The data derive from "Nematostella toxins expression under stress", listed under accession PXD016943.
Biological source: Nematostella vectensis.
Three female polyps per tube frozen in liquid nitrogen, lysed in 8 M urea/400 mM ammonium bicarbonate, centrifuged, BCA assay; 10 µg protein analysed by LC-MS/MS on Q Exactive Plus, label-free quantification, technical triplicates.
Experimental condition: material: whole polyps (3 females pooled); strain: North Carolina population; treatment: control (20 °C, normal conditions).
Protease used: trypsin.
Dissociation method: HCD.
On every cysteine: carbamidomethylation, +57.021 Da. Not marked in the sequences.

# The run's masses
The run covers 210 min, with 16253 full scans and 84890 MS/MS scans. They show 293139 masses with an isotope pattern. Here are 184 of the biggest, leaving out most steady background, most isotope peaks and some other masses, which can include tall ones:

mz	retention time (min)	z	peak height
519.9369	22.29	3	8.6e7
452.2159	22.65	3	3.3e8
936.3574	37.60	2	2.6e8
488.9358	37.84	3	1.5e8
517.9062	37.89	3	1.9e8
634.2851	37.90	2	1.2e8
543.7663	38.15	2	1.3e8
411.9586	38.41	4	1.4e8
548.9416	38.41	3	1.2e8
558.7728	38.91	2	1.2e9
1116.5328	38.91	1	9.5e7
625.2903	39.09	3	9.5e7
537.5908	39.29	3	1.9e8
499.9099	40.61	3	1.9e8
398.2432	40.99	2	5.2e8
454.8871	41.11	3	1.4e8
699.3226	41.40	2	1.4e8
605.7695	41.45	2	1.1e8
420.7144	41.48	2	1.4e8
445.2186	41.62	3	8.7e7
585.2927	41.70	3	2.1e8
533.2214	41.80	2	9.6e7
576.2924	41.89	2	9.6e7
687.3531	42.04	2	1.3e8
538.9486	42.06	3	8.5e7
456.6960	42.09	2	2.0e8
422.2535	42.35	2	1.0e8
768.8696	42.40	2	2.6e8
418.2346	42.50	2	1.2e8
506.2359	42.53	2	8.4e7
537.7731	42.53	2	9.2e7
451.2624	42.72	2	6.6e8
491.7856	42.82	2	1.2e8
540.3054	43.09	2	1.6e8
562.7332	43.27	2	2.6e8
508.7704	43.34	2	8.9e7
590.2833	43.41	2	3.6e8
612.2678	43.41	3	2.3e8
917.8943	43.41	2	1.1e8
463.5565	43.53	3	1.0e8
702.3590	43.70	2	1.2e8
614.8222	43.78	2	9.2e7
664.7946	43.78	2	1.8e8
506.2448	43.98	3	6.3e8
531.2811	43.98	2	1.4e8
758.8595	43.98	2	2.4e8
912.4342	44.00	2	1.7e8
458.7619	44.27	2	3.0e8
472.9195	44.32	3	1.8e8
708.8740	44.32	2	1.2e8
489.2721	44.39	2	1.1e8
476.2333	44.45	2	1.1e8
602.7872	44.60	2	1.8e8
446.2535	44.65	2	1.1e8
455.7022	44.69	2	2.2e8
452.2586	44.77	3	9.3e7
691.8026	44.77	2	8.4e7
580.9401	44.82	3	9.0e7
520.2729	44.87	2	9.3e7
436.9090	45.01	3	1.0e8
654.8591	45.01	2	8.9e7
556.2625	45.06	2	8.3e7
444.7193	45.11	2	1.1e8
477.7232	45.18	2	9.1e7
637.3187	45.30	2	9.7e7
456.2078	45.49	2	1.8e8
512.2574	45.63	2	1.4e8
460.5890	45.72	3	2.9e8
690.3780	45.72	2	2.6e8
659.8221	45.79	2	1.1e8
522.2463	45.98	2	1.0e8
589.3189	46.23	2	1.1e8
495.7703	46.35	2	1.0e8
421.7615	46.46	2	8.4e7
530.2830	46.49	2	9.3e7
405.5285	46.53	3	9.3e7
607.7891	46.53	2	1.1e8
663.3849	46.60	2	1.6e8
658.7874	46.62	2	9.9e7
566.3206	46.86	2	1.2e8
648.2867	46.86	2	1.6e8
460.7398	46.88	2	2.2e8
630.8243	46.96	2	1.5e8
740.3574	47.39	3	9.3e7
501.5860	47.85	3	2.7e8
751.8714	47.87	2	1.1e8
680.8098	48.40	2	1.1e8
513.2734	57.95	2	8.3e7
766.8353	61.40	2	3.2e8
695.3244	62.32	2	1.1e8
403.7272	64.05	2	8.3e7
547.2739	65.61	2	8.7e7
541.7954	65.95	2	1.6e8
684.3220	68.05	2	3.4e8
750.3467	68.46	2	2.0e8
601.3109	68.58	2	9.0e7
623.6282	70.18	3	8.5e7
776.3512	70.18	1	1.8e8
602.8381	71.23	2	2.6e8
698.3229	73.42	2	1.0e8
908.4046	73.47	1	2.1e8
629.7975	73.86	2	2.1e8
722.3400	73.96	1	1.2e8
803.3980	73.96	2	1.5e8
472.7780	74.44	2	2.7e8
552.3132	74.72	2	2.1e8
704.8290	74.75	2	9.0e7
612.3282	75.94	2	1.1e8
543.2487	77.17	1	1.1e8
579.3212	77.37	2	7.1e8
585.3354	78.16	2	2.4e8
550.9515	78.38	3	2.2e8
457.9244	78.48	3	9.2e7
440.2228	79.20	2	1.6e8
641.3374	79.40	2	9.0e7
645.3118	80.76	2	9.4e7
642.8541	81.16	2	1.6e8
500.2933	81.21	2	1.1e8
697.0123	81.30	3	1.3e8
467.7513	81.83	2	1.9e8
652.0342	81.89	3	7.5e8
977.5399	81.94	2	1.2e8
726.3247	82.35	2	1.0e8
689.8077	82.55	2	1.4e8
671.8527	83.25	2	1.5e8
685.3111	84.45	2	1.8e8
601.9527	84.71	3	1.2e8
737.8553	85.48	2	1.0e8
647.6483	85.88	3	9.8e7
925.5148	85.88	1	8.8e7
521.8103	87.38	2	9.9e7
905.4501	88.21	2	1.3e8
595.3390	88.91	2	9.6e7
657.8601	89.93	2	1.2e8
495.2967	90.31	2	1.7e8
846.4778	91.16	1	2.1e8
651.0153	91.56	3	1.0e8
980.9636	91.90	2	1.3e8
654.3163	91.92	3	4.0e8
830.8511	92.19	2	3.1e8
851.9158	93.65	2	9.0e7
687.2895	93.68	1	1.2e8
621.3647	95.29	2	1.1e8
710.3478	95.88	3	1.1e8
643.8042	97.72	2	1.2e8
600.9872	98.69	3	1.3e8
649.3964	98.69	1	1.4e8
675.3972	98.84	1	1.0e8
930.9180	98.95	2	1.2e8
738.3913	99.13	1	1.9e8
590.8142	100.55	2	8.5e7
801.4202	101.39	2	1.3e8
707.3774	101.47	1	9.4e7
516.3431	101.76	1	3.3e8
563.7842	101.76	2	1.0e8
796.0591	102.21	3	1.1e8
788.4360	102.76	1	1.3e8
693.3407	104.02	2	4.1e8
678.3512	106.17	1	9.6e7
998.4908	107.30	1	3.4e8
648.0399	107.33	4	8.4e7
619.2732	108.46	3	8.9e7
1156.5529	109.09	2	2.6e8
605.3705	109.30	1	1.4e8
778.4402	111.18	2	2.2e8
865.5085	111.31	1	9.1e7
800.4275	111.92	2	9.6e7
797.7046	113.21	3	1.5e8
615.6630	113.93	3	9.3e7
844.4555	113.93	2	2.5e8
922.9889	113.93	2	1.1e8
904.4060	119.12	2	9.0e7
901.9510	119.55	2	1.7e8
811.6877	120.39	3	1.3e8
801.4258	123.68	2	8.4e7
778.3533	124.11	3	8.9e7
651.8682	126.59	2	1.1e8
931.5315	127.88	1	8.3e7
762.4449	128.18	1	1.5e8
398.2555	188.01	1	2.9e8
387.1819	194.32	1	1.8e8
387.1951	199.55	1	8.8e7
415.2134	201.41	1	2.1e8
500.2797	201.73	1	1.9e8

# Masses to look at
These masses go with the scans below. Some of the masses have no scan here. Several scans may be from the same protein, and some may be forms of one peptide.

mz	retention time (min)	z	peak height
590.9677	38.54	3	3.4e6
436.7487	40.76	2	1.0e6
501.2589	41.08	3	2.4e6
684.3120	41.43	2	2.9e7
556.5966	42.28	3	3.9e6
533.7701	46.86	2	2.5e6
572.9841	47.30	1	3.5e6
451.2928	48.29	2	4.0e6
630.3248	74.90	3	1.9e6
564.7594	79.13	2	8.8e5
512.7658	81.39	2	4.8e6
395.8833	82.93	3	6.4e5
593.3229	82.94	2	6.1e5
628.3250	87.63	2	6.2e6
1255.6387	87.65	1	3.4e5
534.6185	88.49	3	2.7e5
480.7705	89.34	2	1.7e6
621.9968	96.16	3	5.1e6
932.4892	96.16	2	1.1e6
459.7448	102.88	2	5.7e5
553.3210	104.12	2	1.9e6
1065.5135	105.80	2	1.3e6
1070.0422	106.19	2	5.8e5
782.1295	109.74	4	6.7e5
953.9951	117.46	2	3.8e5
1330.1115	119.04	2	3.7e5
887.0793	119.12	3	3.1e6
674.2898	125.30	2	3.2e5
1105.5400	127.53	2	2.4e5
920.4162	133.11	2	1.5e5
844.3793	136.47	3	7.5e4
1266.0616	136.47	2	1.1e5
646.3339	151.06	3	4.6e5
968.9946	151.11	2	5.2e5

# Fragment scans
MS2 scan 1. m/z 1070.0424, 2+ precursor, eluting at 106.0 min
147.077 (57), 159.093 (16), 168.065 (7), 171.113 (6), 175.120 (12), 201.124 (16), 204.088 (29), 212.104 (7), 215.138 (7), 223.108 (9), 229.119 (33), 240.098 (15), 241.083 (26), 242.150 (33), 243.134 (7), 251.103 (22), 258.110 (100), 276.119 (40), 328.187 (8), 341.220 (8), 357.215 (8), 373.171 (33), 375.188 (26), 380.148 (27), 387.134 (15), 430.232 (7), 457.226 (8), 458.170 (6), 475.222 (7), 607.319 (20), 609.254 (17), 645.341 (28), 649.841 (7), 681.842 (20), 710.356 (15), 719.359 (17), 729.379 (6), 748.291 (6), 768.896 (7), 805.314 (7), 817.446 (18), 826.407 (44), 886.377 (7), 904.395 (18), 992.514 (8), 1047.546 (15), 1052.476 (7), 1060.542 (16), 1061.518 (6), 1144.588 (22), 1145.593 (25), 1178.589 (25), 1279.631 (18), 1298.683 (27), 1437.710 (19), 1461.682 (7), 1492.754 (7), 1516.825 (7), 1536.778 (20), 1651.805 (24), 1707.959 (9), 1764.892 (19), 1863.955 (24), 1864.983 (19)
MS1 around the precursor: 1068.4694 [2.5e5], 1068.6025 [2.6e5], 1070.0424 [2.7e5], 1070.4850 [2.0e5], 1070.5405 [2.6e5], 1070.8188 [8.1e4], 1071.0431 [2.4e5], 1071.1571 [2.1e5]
Peptide candidates:
- LQVEHPITEMTTGVDIVEQ - 0.99
Assigned peaks: 147.08 y1 +Q | 276.12 y2 +E | 375.19 y3 +V | 242.15 b2 +LQ | 341.22 b3 +V | 607.32 b5 +EH | 1047.55 b9 | 1178.59 b10 +M | 1279.63 b11 +T | 1437.71 b13 +TG | 719.36 b13^2+ | 1536.78 b14 +V | 768.90 b14^2+ | 1651.81 b15 +D | 826.41 b15^2+ | 1764.89 b16 +I | 1863.96 b17 +V | 258.11 y2-18 | 681.84 b12-18^2+ | 710.36 b13-18^2+ | 1061.52 precursor-17^2+ | 201.12 int. VE-28 | 215.14 int. IT | 229.12 int. VE | 328.19 int. VDI | 373.17 int. TGVD | 475.22 int. ITEM

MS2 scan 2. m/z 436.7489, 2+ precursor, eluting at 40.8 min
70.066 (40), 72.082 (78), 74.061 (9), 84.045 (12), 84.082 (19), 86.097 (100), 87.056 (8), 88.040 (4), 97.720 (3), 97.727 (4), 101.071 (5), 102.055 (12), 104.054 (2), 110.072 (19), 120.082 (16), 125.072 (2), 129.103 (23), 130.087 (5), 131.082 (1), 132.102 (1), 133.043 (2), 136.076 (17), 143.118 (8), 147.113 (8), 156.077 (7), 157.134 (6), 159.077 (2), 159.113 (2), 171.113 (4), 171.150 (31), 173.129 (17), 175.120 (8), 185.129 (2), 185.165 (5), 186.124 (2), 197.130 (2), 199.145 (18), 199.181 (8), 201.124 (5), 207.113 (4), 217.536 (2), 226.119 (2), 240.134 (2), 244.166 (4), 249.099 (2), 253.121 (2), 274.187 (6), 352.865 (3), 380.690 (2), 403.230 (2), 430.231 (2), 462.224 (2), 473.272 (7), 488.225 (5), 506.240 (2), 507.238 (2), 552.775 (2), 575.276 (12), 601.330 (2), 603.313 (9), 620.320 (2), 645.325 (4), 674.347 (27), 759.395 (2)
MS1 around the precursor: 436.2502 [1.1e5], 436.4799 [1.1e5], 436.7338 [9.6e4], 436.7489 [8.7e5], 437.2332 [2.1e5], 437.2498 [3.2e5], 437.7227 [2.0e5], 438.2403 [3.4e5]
Peptide candidates:
- VVVGDEVR - 0.60
Assigned peaks: 175.12 y1 +R | 274.19 y2 +V | 403.23 y3 +E | 575.28 y5 +GD | 674.35 y6 +V | 199.15 b2 +VV | 171.15 a2 | 72.08 Imm-V | 84.05 Imm-E-18 | 88.04 Imm-D | 102.06 Imm-E

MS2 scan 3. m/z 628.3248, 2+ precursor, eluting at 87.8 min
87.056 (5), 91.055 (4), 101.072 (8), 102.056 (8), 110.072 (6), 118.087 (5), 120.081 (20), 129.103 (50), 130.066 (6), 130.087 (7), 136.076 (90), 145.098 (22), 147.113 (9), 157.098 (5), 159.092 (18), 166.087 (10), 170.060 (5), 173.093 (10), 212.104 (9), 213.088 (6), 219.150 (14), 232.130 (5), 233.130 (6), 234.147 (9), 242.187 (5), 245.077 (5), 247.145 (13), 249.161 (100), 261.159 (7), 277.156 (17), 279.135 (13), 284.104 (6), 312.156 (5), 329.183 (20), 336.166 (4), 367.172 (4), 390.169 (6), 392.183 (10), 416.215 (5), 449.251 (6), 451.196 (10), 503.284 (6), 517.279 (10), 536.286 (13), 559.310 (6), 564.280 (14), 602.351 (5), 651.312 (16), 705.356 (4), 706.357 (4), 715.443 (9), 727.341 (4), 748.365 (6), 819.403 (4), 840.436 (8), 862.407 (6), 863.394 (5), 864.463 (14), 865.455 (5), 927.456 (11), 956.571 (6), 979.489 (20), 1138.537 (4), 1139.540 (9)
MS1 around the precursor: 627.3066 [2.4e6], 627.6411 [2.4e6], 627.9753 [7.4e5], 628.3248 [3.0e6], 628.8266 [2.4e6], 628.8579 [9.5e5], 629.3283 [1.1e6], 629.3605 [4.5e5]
Peptide candidates:
- YIDPTHISPNV - 0.99
Assigned peaks: 118.09 y1 +V | 232.13 y2 +N | 329.18 y3 +P | 416.22 y4 +S | 864.46 y8 | 979.49 y9 +D | 277.16 b2 +YI | 392.18 b3 +D | 727.34 b6 +PTH | 840.44 b7 +I | 927.46 b8 +S | 312.16 y3-17 | 249.16 a2 | 212.10 int. PN | 213.09 int. DP | 336.17 int. PTH | 449.25 int. PTHI | 451.20 int. DPTH | 536.29 int. PTHIS | 87.06 Imm-N | 110.07 Imm-H | 136.08 Imm-Y

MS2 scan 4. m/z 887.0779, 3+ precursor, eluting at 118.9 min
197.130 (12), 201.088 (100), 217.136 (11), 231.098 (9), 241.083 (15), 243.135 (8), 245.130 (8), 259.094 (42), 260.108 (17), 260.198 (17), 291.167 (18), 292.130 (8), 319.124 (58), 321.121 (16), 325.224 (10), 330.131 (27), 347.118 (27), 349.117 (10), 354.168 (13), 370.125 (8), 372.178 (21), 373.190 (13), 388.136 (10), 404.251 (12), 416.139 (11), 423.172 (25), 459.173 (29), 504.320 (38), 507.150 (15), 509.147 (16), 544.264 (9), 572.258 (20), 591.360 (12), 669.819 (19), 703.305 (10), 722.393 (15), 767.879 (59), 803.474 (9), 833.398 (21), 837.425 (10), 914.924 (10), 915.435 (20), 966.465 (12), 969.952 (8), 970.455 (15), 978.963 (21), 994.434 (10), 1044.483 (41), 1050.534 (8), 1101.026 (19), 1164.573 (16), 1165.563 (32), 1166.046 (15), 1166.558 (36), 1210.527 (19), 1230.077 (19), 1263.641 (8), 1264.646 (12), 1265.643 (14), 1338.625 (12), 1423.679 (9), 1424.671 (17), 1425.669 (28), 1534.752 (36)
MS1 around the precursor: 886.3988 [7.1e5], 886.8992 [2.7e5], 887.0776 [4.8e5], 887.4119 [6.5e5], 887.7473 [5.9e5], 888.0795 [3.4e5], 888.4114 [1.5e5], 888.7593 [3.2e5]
Peptide candidates:
- AEEELMQYMPVKDEEDMSPFLK - 0.99
Assigned peaks: 260.20 y2 +LK | 504.32 y4 +PF | 722.39 y6 +MS | 837.43 y7 +D | 966.47 y8 +E | 1210.53 y10 +DE | 1338.63 y11 +K | 669.82 y11^2+ | 1534.75 y13 +PV | 767.88 y13^2+ | 833.40 y14^2+ +M | 914.92 y15^2+ +Y | 978.96 y16^2+ +Q | 1044.48 y17^2+ +M | 1101.03 y18^2+ +L | 1230.08 y20^2+ +EE | 201.09 b2 +AE | 330.13 b3 +E | 459.17 b4 +E | 572.26 b5 +L | 703.31 b6 +M | 969.95 y16-18^2+ | 970.46 y16-17^2+ | 544.26 a5 | 197.13 int. PV | 217.14 int. PF-28 | 231.10 int. EE-28 | 241.08 int. EE-18 | 243.14 int. EL | 245.13 int. PF | 259.09 int. EE | 260.11 int. MQ | 292.13 int. QY | 325.22 int. PVK | 354.17 int. EEL-18 | 370.13 int. EEE-18 | 372.18 int. EEL | 373.19 int. LMQ | 388.14 int. EEE | 423.17 int. MQY

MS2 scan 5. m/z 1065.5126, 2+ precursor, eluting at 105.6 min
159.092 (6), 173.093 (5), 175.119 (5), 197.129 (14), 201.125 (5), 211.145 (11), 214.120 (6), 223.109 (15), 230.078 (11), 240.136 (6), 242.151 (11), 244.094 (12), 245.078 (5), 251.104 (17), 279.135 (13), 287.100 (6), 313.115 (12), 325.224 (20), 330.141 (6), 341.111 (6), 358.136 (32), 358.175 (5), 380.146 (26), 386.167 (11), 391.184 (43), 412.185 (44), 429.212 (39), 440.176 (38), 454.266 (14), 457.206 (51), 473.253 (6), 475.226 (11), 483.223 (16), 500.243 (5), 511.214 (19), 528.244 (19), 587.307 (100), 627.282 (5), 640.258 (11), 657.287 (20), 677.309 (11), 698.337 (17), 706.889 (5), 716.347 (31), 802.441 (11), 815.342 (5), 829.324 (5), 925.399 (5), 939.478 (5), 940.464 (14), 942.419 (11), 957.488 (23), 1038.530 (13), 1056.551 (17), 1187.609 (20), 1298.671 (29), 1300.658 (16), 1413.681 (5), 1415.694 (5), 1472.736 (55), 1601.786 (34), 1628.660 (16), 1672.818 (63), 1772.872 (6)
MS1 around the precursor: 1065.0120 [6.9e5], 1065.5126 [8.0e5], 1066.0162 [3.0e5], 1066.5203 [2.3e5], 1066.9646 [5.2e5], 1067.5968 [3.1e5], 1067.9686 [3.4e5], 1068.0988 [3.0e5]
Peptide candidates:
- AGDNVAEGDIMVQIEPVKED at M+1 - 0.99
Assigned peaks: 391.18 y3 +KED | 587.31 y5 +PV | 716.35 y6 +E | 957.49 y8 +QI | 1056.55 y9 +V | 1187.61 y10 +M | 1472.74 y13 +GDI | 1601.79 y14 +E | 1672.82 y15 +A | 244.09 b3 +AGD | 358.14 b4 +N | 457.21 b5 +V | 528.24 b6 +A | 657.29 b7 +E | 942.42 b10 +GDI | 1413.68 b14 | 245.08 y2-18 | 698.34 y6-18 | 939.48 y8-18 | 940.46 y8-17 | 341.11 b4-17 | 440.18 b5-17 | 511.21 b6-17 | 640.26 b7-17 | 925.40 b10-17 | 330.14 a4 | 429.21 a5 | 197.13 int. PV | 214.12 int. NV | 230.08 int. DN | 242.15 int. QI | 287.10 int. GDN | 325.22 int. PVK | 386.17 int. GDNV | 454.27 int. EPVK

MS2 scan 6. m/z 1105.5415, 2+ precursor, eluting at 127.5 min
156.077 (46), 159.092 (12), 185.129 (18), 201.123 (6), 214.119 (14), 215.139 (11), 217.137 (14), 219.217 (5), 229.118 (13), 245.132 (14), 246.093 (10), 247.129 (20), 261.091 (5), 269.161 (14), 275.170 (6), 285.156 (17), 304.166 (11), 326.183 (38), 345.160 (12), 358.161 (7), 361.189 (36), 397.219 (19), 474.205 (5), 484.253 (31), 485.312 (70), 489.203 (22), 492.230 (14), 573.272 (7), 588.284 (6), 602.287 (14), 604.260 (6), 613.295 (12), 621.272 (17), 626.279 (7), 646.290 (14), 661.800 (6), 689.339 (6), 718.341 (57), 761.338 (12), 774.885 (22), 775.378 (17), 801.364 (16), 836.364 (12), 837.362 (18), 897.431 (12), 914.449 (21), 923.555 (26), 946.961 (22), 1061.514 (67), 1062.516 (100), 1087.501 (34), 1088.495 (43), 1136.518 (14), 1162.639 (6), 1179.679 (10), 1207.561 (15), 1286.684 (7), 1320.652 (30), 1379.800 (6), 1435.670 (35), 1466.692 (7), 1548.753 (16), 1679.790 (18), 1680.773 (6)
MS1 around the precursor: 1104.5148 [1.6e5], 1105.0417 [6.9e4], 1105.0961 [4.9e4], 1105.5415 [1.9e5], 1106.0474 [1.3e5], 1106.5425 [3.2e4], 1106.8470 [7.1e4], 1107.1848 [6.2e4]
Peptide candidates:
- LATYGETRDEAIDLMNVALD - 0.99
Assigned peaks: 247.13 y2 +LD | 185.13 b2 +LA | 1136.52 b10 | 1207.56 b11 +A | 1320.65 b12 +I | 1435.67 b13 +D | 718.34 b13^2+ | 1548.75 b14 +L | 774.89 b14^2+ | 1679.79 b15 +M | 897.43 b16^2+ +N | 946.96 b17^2+ +V | 229.12 y2-18 | 285.16 int. NVA | 345.16 int. MNV | 474.21 int. DLMN

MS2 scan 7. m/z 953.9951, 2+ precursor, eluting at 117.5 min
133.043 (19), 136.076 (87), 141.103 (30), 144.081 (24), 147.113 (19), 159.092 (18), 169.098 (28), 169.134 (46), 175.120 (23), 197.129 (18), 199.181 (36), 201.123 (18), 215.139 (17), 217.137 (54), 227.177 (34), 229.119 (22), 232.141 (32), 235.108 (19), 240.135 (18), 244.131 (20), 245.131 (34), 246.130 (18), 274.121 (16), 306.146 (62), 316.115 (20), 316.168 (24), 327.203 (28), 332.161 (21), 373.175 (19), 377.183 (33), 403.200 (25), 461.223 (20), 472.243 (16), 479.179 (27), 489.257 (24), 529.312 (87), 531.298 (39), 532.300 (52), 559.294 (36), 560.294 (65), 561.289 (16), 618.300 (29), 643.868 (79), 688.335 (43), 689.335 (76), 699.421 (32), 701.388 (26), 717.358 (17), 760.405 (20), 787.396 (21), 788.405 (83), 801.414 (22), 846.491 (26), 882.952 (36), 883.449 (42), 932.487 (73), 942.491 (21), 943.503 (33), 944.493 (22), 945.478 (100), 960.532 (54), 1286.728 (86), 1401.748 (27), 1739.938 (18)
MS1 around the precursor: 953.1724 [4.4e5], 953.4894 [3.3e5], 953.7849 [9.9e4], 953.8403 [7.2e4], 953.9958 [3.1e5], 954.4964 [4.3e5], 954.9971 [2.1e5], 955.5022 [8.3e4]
Peptide candidates:
- (carb)-VYAEDPTKNFGLPSIGR - 0.85
Assigned peaks: 175.12 y1 +R | 232.14 y2 +G | 529.31 y5 +PSI | 699.42 y7 +GL | 846.49 y8 +F | 960.53 y9 +N | 1286.73 y12 +PTK | 643.87 y12^2+ | 1401.75 y13 +D | 701.39 y13^2+ | 801.41 y15^2+ +AE | 882.95 y16^2+ +Y | 306.15 b2 +(carb)-VY | 377.18 b3 +A | 943.50 y9-17 | 945.48 precursor-17^2+ | 316.12 int. AED | 327.20 int. PTK | 479.18 int. YAED | 136.08 Imm-Y | 883.45 y16^2+ 13C

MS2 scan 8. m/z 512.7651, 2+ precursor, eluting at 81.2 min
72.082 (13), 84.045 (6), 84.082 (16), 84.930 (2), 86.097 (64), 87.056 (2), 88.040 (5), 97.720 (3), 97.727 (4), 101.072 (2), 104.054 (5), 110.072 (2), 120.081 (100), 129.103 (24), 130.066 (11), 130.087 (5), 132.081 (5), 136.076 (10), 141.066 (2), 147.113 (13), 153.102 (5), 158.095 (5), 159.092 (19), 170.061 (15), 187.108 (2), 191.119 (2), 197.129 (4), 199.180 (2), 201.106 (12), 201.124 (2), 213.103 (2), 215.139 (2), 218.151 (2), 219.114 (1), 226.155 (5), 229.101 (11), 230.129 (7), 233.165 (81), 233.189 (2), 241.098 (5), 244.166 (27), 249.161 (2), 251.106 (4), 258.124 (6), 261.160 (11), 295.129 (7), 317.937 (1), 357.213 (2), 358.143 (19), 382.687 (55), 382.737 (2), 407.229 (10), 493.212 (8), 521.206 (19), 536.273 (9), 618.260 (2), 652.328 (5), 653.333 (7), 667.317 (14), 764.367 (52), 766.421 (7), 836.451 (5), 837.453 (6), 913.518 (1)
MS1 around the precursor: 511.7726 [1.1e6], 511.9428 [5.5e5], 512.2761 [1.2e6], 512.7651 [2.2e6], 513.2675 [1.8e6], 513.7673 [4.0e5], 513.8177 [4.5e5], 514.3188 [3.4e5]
Peptide candidates:
- FLPMEYPK - 0.99
Assigned peaks: 147.11 y1 +K | 244.17 y2 +P | 407.23 y3 +Y | 536.27 y4 +E | 667.32 y5 +M | 764.37 y6 +P | 382.69 y6^2+ | 261.16 b2 +FL | 129.10 y1-18 | 130.09 y1-17 | 226.16 y2-18 | 233.17 a2 | 201.11 int. PM-28 | 229.10 int. PM | 358.14 int. PME | 521.21 int. PMEY | 618.26 int. PMEYP | 84.05 Imm-E-18 | 84.08 Imm-K-17 | 86.10 Imm-L/I | 104.05 Imm-M | 120.08 Imm-F | 136.08 Imm-Y

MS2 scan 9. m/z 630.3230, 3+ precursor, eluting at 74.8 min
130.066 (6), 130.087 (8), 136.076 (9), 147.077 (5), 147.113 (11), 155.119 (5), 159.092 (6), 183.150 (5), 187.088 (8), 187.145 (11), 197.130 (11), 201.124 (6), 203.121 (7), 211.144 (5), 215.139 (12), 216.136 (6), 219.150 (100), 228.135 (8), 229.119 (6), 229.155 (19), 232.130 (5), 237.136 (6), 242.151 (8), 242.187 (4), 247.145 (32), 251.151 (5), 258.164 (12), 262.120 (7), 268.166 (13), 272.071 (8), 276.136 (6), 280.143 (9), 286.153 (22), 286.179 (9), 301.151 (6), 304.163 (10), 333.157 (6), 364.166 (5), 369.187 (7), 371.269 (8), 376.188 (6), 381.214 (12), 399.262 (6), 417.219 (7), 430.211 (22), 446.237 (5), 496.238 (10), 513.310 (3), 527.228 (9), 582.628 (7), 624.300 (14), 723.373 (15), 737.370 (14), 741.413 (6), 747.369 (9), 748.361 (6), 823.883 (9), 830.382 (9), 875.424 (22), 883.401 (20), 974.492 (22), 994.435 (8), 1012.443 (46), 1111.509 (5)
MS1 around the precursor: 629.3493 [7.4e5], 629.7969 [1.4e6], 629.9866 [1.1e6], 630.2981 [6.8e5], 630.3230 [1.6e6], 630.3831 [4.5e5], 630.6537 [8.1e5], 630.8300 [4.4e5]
Peptide candidates:
- IKFENKEDFPLYGCK at M+1 - 0.70
Assigned peaks: 147.11 y1 +K | 364.17 y3 +GC | 527.23 y4 +Y | 737.37 y6 +PL | 369.19 y6^2+ | 823.88 y13^2+ | 242.19 b2 +IK | 130.09 y1-17 | 136.08 Imm-Y

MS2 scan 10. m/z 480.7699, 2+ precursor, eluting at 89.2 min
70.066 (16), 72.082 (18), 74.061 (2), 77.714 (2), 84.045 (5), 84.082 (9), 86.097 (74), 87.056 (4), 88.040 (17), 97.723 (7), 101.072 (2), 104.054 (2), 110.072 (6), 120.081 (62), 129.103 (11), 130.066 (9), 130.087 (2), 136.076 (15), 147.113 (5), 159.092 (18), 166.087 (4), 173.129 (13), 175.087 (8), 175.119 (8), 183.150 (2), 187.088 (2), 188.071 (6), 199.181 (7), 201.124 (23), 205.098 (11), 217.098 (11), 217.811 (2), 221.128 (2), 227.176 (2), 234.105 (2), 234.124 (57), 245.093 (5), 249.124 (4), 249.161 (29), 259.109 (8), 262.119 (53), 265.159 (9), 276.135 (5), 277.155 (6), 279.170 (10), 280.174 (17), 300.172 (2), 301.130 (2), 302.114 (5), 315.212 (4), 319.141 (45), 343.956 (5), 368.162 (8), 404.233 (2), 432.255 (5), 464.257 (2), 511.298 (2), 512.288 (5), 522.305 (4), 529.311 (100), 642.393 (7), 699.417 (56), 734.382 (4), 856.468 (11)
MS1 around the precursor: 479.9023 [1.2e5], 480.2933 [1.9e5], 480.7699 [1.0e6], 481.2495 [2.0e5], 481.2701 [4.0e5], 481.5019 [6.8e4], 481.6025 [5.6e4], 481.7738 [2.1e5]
Against scan 7, the neutral mass is about 946.45 Da lighter. The peaks in common include scan 7's y1, y5 and y7.
Peptide candidates:
- NFGLPSIGR - 0.99
Assigned peaks: 175.12 y1 +R | 432.26 y4 +SIG | 529.31 y5 +P | 265.16 y5^2+ | 642.39 y6 +L | 699.42 y7 +G | 262.12 b2 +NF | 319.14 b3 +G | 511.30 y5-18 | 512.29 y5-17 | 245.09 b2-17 | 301.13 b3-18 | 302.11 b3-17 | 87.06 a1 | 234.12 a2 | 173.13 int. SI-28 | 201.12 int. SI | 205.10 int. FG | 70.07 Imm-P | 86.10 Imm-L/I | 120.08 Imm-F

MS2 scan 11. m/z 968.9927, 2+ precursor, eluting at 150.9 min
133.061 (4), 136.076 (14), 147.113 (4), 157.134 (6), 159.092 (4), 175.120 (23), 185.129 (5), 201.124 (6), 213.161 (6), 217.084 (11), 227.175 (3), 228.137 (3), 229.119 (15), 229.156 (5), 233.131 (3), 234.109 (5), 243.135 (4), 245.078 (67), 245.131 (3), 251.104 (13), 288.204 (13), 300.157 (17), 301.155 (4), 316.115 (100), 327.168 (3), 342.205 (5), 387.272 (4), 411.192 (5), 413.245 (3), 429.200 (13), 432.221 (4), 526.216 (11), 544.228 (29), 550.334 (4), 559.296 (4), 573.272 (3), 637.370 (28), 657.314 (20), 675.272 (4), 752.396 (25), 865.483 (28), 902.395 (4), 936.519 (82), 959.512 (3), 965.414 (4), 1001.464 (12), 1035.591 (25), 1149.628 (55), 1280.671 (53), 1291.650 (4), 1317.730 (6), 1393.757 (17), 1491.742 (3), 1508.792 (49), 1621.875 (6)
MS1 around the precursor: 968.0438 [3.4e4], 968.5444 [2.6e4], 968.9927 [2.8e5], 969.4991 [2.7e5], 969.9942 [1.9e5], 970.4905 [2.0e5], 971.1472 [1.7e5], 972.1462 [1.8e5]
Peptide candidates:
- DEAIDLMNVALDSYVIR - 0.99
Assigned peaks: 175.12 y1 +R | 288.20 y2 +I | 387.27 y3 +V | 550.33 y4 +Y | 637.37 y5 +S | 752.40 y6 +D | 865.48 y7 +L | 936.52 y8 +A | 1035.59 y9 +V | 1149.63 y10 +N | 1280.67 y11 +M | 1393.76 y12 +L | 1508.79 y13 +D | 1621.88 y14 +I | 245.08 b2 +DE | 316.12 b3 +A | 429.20 b4 +I | 544.23 b5 +D | 657.31 b6 +L | 902.40 b8 +MN | 1001.46 b9 +V | 411.19 b4-18 | 526.22 b5-18 | 217.08 a2 | 157.13 int. AI-28 | 185.13 int. AI | 201.12 int. ID-28 | 213.16 int. VI | 229.12 int. ID | 245.13 int. LM | 251.10 int. SY | 300.16 int. AID | 342.21 int. IDL | 136.08 Imm-Y

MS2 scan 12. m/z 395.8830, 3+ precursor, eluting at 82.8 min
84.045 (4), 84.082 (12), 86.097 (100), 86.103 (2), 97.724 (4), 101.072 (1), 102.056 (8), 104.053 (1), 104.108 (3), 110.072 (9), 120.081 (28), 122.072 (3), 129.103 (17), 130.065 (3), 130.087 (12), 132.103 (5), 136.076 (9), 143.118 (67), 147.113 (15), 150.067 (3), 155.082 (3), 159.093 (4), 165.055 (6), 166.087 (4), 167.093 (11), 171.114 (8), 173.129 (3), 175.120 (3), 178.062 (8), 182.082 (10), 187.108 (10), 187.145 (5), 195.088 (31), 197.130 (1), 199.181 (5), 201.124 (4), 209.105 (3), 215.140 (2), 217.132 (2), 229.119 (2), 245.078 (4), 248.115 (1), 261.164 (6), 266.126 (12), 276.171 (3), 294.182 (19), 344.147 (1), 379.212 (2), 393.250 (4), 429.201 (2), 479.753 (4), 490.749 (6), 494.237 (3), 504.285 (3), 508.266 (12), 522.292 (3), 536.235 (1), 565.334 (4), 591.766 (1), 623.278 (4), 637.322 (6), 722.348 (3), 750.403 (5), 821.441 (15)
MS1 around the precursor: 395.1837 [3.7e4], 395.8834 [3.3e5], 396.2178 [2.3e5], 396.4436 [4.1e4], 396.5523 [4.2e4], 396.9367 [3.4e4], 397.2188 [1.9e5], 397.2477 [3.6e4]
Peptide candidates:
- GLGHALDEVFK - 0.99
Assigned peaks: 147.11 y1 +K | 294.18 y2 +F | 393.25 y3 +V | 197.13 y3^2+ | 522.29 y4 +E | 637.32 y5 +D | 750.40 y6 +L | 821.44 y7 +A | 479.75 y8^2+ +H | 508.27 y9^2+ +G | 171.11 b2 +GL | 129.10 y1-18 | 130.09 y1-17 | 276.17 y2-18 | 504.29 y4-18 | 143.12 a2 | 167.09 int. GH-28 | 195.09 int. GH | 201.12 int. LD-28 | 209.11 int. HA | 229.12 int. LD | 245.08 int. DE | 266.13 int. GHA | 344.15 int. DEV | 379.21 int. LGHA | 429.20 int. ALDE | 84.05 Imm-E-18 | 84.08 Imm-K-17 | 86.10 Imm-L/I | 102.06 Imm-E | 110.07 Imm-H | 120.08 Imm-F

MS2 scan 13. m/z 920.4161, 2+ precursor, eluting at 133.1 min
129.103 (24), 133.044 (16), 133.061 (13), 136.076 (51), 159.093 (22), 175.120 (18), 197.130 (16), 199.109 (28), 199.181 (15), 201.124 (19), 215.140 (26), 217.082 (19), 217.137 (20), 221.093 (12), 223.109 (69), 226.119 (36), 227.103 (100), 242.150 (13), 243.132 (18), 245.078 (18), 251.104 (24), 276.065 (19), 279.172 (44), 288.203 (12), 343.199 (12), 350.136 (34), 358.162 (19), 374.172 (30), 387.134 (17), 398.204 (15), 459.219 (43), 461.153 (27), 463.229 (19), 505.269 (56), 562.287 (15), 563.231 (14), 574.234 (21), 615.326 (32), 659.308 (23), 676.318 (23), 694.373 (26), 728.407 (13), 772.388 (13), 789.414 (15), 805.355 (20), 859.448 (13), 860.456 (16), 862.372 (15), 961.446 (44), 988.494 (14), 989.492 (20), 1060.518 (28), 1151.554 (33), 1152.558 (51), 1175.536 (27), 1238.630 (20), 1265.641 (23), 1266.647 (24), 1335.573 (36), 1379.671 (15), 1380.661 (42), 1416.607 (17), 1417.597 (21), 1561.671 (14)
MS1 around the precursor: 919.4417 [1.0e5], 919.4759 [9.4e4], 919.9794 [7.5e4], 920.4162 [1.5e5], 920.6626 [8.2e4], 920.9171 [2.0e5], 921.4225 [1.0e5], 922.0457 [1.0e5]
Peptide candidates:
- YDFHLEGVVDCPEFL - 0.90
Assigned peaks: 279.17 y2 +FL | 505.27 y4 +PE | 563.23 b4 | 676.32 b5 +L | 805.36 b6 +E | 862.37 b7 +G | 961.45 b8 +V | 1060.52 b9 +V | 1175.54 b10 +D | 1335.57 b11 +C | 1561.67 b13 +PE | 251.10 a2 | 374.17 int. PEF | 387.13 int. CPE | 133.04 Imm-C(cam) | 136.08 Imm-Y

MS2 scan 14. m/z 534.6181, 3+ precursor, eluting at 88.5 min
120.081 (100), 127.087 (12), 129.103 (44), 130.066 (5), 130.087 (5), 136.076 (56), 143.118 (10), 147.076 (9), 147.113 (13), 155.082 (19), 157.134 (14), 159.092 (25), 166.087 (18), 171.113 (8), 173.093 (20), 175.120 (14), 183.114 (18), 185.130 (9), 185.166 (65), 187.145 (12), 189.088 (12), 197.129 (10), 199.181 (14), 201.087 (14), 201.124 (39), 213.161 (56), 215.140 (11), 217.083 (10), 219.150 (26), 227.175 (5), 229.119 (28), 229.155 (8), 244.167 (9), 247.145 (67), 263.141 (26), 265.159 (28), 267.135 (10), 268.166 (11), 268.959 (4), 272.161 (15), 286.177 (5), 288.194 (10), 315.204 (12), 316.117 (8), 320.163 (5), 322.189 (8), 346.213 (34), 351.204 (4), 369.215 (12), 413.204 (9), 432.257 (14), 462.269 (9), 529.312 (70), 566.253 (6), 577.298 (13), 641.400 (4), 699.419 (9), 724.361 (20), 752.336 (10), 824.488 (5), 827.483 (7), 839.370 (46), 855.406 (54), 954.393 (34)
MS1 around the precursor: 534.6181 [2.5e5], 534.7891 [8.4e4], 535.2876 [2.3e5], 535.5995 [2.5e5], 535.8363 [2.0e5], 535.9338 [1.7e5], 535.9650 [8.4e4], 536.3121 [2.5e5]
Relative to scan 10, this peptide measures about 641.31 Da heavier. The peaks in common include scan 10's y1, y4, y5, y5^2+ and y7.
Peptide candidates:
- AEDPTKNFGLPSIGR - 0.80
Assigned peaks: 175.12 y1 +R | 432.26 y4 +SIG | 529.31 y5 +P | 265.16 y5^2+ | 699.42 y7 +GL | 201.09 b2 +AE | 316.12 b3 +D | 173.09 a2 | 268.17 int. GLP | 120.08 Imm-F

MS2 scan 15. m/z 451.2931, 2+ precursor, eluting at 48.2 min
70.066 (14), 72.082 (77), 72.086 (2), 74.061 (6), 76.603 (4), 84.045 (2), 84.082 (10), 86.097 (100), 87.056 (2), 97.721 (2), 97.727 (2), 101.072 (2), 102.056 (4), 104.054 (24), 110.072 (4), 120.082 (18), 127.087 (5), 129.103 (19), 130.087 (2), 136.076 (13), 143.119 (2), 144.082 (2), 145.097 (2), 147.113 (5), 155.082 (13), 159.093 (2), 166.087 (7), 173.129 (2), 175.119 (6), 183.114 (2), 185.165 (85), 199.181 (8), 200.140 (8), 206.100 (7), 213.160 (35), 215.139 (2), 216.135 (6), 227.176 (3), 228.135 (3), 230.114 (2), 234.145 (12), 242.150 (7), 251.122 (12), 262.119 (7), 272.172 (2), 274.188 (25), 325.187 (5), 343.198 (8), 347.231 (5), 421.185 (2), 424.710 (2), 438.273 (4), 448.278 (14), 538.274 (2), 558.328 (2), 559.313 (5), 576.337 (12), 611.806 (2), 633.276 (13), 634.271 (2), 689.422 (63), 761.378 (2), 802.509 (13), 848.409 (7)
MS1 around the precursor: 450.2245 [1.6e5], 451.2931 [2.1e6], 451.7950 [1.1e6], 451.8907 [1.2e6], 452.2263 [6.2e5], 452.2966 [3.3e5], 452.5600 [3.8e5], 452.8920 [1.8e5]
Peptide candidates:
- VLLQTISK - 0.99
Assigned peaks: 147.11 y1 +K | 234.15 y2 +S | 347.23 y3 +I | 448.28 y4 +T | 576.34 y5 +Q | 689.42 y6 +L | 802.51 y7 +L | 213.16 b2 +VL | 129.10 y1-18 | 130.09 y1-17 | 216.14 y2-18 | 558.33 y5-18 | 559.31 y5-17 | 185.17 a2 | 199.18 int. LL-28 | 215.14 int. TI | 227.18 int. LL | 230.11 int. QT | 242.15 int. LQ | 325.19 int. LQT-18 | 343.20 int. LQT | 72.08 Imm-V | 74.06 Imm-T | 84.05 Imm-Q-17 | 84.08 Imm-K-17 | 86.10 Imm-L/I | 101.07 Imm-Q

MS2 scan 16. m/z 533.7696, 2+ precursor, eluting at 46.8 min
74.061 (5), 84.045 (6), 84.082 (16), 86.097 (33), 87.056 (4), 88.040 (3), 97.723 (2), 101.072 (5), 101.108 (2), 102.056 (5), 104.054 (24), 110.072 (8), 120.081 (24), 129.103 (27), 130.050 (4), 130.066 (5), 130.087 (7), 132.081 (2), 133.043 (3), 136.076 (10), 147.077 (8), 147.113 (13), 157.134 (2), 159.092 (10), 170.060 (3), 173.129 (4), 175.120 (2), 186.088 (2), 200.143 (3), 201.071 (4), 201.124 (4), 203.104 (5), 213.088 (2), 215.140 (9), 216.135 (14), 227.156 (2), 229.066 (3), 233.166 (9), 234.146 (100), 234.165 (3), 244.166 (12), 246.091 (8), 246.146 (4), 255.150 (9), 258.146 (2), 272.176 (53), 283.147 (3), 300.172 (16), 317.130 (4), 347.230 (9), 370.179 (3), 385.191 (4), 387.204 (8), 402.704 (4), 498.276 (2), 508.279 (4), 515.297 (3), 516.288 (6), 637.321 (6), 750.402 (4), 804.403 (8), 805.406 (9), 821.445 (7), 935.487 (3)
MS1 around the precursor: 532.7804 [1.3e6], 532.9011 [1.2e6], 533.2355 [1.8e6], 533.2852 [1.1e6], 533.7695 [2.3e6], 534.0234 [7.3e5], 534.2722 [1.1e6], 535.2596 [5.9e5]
Peptide candidates:
- MNALETYPK - 0.99
Assigned peaks: 147.11 y1 +K | 244.17 y2 +P | 508.28 y4 +TY | 637.32 y5 +E | 750.40 y6 +L | 821.45 y7 +A | 935.49 y8 +N | 246.09 b2 +MN | 317.13 b3 +A | 129.10 y1-18 | 130.09 y1-17 | 229.07 b2-17 | 74.06 Imm-T | 84.05 Imm-E-18 | 84.08 Imm-K-17 | 86.10 Imm-L/I | 87.06 Imm-N | 101.11 Imm-K | 102.06 Imm-E | 104.05 Imm-M | 136.08 Imm-Y

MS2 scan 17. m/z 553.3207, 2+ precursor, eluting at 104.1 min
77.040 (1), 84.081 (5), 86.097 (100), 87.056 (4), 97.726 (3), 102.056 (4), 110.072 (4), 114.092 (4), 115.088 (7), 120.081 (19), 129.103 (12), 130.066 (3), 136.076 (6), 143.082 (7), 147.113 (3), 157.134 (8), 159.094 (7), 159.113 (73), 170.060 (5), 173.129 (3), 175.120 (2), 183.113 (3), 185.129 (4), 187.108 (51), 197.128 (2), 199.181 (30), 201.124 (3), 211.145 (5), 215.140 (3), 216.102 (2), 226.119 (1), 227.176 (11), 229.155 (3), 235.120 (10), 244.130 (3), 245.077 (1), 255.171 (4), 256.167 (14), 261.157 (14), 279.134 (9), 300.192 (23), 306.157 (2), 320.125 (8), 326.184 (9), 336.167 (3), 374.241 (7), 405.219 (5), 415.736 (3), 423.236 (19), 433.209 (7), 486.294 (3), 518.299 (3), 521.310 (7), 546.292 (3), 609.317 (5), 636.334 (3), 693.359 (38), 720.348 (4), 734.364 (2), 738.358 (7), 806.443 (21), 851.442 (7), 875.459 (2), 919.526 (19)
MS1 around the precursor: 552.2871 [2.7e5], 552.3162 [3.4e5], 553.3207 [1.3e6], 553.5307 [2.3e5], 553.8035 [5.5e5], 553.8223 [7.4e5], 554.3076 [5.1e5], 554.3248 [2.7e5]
Peptide candidates:
- SVLIGDFLNK - 0.99
Assigned peaks: 147.11 y1 +K | 261.16 y2 +N | 374.24 y3 +L | 521.31 y4 +F | 636.33 y5 +D | 693.36 y6 +G | 806.44 y7 +I | 919.53 y8 +L | 187.11 b2 +SV | 300.19 b3 +L | 129.10 y1-18 | 244.13 y2-17 | 159.11 a2 | 199.18 int. LI-28 | 227.18 int. LI | 320.13 int. GDF | 433.21 int. IGDF | 84.08 Imm-K-17 | 86.10 Imm-L/I | 87.06 Imm-N | 120.08 Imm-F

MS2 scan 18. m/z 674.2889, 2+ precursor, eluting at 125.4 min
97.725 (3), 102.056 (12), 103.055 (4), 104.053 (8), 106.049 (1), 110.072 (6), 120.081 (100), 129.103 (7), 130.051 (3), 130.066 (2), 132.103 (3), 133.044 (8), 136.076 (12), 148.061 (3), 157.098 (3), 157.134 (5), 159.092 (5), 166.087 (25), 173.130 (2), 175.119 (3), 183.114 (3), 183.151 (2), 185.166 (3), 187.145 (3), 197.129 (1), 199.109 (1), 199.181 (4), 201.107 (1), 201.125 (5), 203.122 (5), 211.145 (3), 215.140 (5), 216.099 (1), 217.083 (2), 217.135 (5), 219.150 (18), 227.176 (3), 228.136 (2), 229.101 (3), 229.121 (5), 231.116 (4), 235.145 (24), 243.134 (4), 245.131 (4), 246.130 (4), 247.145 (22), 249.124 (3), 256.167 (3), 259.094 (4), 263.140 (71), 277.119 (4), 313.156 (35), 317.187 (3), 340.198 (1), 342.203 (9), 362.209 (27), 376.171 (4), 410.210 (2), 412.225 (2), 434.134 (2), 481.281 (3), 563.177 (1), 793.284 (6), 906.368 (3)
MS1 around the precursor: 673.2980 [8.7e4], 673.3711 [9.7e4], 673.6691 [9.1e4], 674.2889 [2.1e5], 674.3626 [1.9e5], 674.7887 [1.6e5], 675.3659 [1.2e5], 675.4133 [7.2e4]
Peptide candidates:
- MVCSGEEIEFF - 0.99
Assigned peaks: 166.09 y1 +F | 313.16 y2 +F | 231.12 b2 +MV | 793.28 b7 | 906.37 b8 +I | 203.12 a2 | 434.13 int. CSGE | 102.06 Imm-E | 104.05 Imm-M | 120.08 Imm-F | 133.04 Imm-C(cam)

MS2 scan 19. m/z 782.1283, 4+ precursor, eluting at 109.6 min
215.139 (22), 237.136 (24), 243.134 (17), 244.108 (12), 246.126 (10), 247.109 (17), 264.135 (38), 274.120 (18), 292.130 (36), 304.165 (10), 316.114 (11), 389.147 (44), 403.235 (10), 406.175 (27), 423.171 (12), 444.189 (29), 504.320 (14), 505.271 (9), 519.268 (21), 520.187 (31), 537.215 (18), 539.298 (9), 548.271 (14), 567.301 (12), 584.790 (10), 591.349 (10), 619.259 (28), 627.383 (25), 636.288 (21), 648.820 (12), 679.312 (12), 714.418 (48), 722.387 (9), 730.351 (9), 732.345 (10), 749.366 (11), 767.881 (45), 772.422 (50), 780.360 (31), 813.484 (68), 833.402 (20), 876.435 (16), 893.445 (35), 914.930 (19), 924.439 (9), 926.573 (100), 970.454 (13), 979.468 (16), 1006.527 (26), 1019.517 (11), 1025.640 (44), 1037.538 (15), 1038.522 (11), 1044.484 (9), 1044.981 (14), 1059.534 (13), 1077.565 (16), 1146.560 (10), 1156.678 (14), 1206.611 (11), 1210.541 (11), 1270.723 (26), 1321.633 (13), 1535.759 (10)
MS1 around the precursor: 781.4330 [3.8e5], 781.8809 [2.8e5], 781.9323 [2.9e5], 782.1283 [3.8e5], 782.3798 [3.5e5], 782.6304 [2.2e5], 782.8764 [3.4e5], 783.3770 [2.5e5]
Peptide candidates:
- VHTKAEEELMQYMPVKDEEDMSPFLK at M+1 - 0.90
Assigned peaks: 504.32 y4 | 591.35 y5 +S | 722.39 y6 +M | 1210.54 y10 | 767.88 y13^2+ +PVK | 833.40 y14^2+ +M | 914.93 y15^2+ +Y | 1044.48 y17^2+ +MQ | 237.14 b2 +VH | 924.44 b8 | 1037.54 b9 +L | 519.27 b9^2+ | 584.79 b10^2+ +M | 648.82 b11^2+ +Q | 730.35 b12^2+ +Y | 970.45 y16-17^2+ | 1019.52 b9-18 | 1044.98 y17^2+ 13C

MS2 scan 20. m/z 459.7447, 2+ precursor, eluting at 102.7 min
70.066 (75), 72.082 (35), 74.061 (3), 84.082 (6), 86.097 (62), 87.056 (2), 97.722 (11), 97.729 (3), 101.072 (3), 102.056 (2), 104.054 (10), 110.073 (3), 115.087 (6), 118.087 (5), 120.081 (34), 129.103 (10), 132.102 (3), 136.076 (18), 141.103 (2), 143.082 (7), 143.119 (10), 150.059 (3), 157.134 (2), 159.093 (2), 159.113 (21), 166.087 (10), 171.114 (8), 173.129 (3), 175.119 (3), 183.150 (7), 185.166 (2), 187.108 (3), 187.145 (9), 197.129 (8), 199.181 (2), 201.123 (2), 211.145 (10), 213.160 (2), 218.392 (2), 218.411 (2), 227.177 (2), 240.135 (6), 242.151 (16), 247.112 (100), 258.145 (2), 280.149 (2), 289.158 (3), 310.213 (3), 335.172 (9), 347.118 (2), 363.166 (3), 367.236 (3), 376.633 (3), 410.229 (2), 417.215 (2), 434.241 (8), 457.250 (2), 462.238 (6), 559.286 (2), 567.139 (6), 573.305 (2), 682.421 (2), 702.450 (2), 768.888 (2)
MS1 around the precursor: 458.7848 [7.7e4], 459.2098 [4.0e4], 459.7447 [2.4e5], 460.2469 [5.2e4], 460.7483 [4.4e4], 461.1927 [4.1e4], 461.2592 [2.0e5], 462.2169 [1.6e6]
Peptide candidates:
- VAAGYPLPM - 0.98
Assigned peaks: 150.06 y1 +M | 247.11 y2 +P | 457.25 y4 +PL | 171.11 b2 +VA | 242.15 b3 +A | 462.24 b5 +GY | 559.29 b6 +P | 143.12 a2 | 434.24 a5 | 115.09 int. AA-28 | 143.08 int. AA | 183.15 int. PL-28 | 211.15 int. PL | 363.17 int. AAGY | 70.07 Imm-P | 72.08 Imm-V | 86.10 Imm-L/I | 104.05 Imm-M | 136.08 Imm-Y

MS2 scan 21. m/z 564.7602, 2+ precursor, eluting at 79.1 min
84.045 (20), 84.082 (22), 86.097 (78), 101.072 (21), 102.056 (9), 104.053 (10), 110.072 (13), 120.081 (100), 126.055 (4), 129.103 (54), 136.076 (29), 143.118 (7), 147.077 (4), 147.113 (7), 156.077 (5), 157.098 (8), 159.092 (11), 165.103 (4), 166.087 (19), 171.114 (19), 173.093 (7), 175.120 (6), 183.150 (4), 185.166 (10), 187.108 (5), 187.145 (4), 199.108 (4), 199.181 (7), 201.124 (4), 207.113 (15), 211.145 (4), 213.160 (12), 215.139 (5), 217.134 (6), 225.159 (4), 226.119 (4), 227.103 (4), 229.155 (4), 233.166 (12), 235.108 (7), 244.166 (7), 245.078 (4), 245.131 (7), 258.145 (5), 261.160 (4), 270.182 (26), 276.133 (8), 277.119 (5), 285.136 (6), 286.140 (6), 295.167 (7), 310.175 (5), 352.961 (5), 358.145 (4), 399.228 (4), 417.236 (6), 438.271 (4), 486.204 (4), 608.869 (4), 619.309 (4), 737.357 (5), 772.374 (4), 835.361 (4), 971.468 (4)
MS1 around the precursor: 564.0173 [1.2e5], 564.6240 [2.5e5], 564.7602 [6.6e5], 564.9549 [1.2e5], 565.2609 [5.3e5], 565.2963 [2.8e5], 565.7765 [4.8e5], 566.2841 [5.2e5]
Peptide candidates:
- EDFPLYGCK - 0.40
Assigned peaks: 147.11 y1 +K | 737.36 y6 | 245.08 b2 +ED | 129.10 y1-18 | 102.06 a1 | 84.05 Imm-E-18 | 84.08 Imm-K-17 | 86.10 Imm-L/I | 120.08 Imm-F | 136.08 Imm-Y

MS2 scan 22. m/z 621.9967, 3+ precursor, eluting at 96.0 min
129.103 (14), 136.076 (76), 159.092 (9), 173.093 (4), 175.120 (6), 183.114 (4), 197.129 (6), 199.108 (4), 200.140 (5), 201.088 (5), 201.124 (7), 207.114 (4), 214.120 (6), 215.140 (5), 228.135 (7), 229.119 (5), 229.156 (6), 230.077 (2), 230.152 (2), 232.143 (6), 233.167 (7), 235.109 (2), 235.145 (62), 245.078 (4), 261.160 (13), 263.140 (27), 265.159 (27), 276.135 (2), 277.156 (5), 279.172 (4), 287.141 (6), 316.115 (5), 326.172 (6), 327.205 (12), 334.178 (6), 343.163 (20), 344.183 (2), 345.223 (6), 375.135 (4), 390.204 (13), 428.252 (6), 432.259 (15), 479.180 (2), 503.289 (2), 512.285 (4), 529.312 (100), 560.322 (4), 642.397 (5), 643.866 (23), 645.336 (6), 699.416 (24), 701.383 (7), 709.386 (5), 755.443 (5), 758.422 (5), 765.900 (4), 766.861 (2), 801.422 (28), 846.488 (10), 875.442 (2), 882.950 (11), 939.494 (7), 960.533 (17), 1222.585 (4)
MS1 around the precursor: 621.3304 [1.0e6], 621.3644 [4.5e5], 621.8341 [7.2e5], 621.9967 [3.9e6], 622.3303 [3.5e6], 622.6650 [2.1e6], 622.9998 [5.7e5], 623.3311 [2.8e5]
Against scan 7, this peptide measures about 43.01 Da lighter. The peaks in common include that scan's y5, y7, y8, y9, y12^2+, y13^2+, y15^2+ and y16^2+. Moved by the same mass: scan 7's b2 to 263.14, b3 to 334.18.
Peptide candidates:
- VYAEDPTKNFGLPSIGR - 0.99
Assigned peaks: 175.12 y1 +R | 232.14 y2 +G | 345.22 y3 +I | 432.26 y4 +S | 529.31 y5 +P | 265.16 y5^2+ | 642.40 y6 +L | 699.42 y7 +G | 846.49 y8 +F | 960.53 y9 +N | 643.87 y12^2+ +PTK | 701.38 y13^2+ +D | 765.90 y14^2+ +E | 801.42 y15^2+ +A | 882.95 y16^2+ +Y | 263.14 b2 +VY | 334.18 b3 +A | 1222.59 b11 | 512.29 y5-17 | 235.15 a2 | 173.09 int. AE-28 | 183.11 int. SI-18 | 199.11 int. PT | 201.09 int. AE | 201.12 int. SI | 207.11 int. YA-28 | 230.15 int. TK | 235.11 int. YA | 245.08 int. ED | 316.12 int. AED | 327.21 int. PTK | 479.18 int. YAED | 645.34 int. PTKNFG | 136.08 Imm-Y

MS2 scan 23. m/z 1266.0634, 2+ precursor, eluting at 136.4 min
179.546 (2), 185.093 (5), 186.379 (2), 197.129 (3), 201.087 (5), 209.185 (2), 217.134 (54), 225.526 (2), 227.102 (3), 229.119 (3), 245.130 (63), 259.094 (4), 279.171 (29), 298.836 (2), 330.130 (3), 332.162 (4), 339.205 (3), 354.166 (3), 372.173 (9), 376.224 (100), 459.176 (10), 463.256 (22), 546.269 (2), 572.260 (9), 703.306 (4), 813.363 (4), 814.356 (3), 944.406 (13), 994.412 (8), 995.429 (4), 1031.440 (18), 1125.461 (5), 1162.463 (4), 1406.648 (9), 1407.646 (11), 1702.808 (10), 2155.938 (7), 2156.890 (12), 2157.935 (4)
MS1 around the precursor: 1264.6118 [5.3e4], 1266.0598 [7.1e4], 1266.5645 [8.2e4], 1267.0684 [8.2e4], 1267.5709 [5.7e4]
Relative to scan 4, the neutral mass is about 128.10 Da lighter. Recurring here: that scan's b2, b3, b4 and b5. Moved by the same mass: that scan's y4 to 376.22 (y3 here), y13 to 1406.65 (y12 here).
Peptide candidates:
- AEEELMQYMPVKDEEDMSPFL - 0.99
Assigned peaks: 279.17 y2 +FL | 376.22 y3 +P | 463.26 y4 +S | 1406.65 y12 | 201.09 b2 +AE | 330.13 b3 +E | 459.18 b4 +E | 572.26 b5 +L | 994.41 b8 +MQY | 1125.46 b9 +M | 185.09 int. SP | 197.13 int. PV | 217.13 int. PF-28 | 245.13 int. PF | 259.09 int. EE | 332.16 int. SPF | 1407.65 y12 13C

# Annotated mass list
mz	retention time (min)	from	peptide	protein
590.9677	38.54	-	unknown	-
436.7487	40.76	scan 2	VVVGDEVR (uncertain)	Propionyl-CoA carboxylase alpha chain, mitochondrial (A7SLP5), if the peptide is right
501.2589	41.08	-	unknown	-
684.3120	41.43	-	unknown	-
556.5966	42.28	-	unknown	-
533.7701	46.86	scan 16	MNALETYPK	mRNA (guanine-N(7))-methyltransferase (A7S6Z4)
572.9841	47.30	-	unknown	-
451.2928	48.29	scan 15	VLLQTISK	Propionyl-CoA carboxylase alpha chain, mitochondrial (A7SLP5)
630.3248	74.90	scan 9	IKFENKEDFPLYGCK at M+1 (uncertain)	mRNA (guanine-N(7))-methyltransferase (A7S6Z4), if the peptide is right
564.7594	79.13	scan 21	EDFPLYGCK (only a guess)	mRNA (guanine-N(7))-methyltransferase (A7S6Z4), if the peptide is right
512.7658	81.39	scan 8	FLPMEYPK	Propionyl-CoA carboxylase alpha chain, mitochondrial (A7SLP5)
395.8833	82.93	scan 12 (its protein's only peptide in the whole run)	GLGHALDEVFK	VWFA domain-containing protein (A8DWJ1) (rests on one peptide)
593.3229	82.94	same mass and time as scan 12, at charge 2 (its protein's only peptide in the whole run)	GLGHALDEVFK	VWFA domain-containing protein (A8DWJ1) (rests on one peptide)
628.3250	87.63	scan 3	YIDPTHISPNV	Propionyl-CoA carboxylase alpha chain, mitochondrial (A7SLP5)
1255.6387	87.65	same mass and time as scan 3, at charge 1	YIDPTHISPNV	Propionyl-CoA carboxylase alpha chain, mitochondrial (A7SLP5)
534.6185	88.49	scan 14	AEDPTKNFGLPSIGR (uncertain)	Propionyl-CoA carboxylase alpha chain, mitochondrial (A7SLP5), if the peptide is right
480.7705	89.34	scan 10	NFGLPSIGR	Propionyl-CoA carboxylase alpha chain, mitochondrial (A7SLP5)
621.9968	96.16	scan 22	VYAEDPTKNFGLPSIGR	Propionyl-CoA carboxylase alpha chain, mitochondrial (A7SLP5)
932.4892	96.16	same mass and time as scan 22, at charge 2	VYAEDPTKNFGLPSIGR	Propionyl-CoA carboxylase alpha chain, mitochondrial (A7SLP5)
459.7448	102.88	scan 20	VAAGYPLPM	Propionyl-CoA carboxylase alpha chain, mitochondrial (A7SLP5)
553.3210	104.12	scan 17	SVLIGDFLNK	mRNA (guanine-N(7))-methyltransferase (A7S6Z4)
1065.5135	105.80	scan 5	AGDNVAEGDIMVQIEPVKED at M+1	Propionyl-CoA carboxylase alpha chain, mitochondrial (A7SLP5)
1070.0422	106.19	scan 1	LQVEHPITEMTTGVDIVEQ	Propionyl-CoA carboxylase alpha chain, mitochondrial (A7SLP5)
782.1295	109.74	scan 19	VHTKAEEELMQYMPVKDEEDMSPFLK at M+1	Propionyl-CoA carboxylase alpha chain, mitochondrial (A7SLP5)
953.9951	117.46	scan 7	(carb)-VYAEDPTKNFGLPSIGR	Propionyl-CoA carboxylase alpha chain, mitochondrial (A7SLP5)
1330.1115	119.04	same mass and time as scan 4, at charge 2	AEEELMQYMPVKDEEDMSPFLK	Propionyl-CoA carboxylase alpha chain, mitochondrial (A7SLP5)
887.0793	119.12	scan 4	AEEELMQYMPVKDEEDMSPFLK	Propionyl-CoA carboxylase alpha chain, mitochondrial (A7SLP5)
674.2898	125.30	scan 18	MVCSGEEIEFF	Propionyl-CoA carboxylase alpha chain, mitochondrial (A7SLP5)
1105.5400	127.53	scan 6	LATYGETRDEAIDLMNVALD	Propionyl-CoA carboxylase alpha chain, mitochondrial (A7SLP5)
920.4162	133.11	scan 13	YDFHLEGVVDCPEFL	mRNA (guanine-N(7))-methyltransferase (A7S6Z4)
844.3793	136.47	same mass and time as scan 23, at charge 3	AEEELMQYMPVKDEEDMSPFL	Propionyl-CoA carboxylase alpha chain, mitochondrial (A7SLP5)
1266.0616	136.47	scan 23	AEEELMQYMPVKDEEDMSPFL	Propionyl-CoA carboxylase alpha chain, mitochondrial (A7SLP5)
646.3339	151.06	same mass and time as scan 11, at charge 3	DEAIDLMNVALDSYVIR	Propionyl-CoA carboxylase alpha chain, mitochondrial (A7SLP5)
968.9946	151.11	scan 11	DEAIDLMNVALDSYVIR	Propionyl-CoA carboxylase alpha chain, mitochondrial (A7SLP5)

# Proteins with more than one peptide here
- Scans 1, 3, 4, 5, 6, 7, 8, 10, 11, 15, 18, 19, 20, 22 and 23: 14 peptides of Propionyl-CoA carboxylase alpha chain, mitochondrial (NEMVEDRAFT_v1g171935, A7SLP5). These scans cover residues 329-347, 351-359, 375-391, 395-405, 428-452, 479-486, 561-571, 590-597, 615-640 and 691-710 of its 710 residues. Scans 2 and 14 may belong here too.
- Scans 13, 16 and 17: 3 peptides of mRNA (guanine-N(7))-methyltransferase (NEMVEDRAFT_v1g12461, A7S6Z4). These scans cover residues 35-44, 216-230 and 271-279 of its 300 residues. Scans 9 and 21 may belong here too.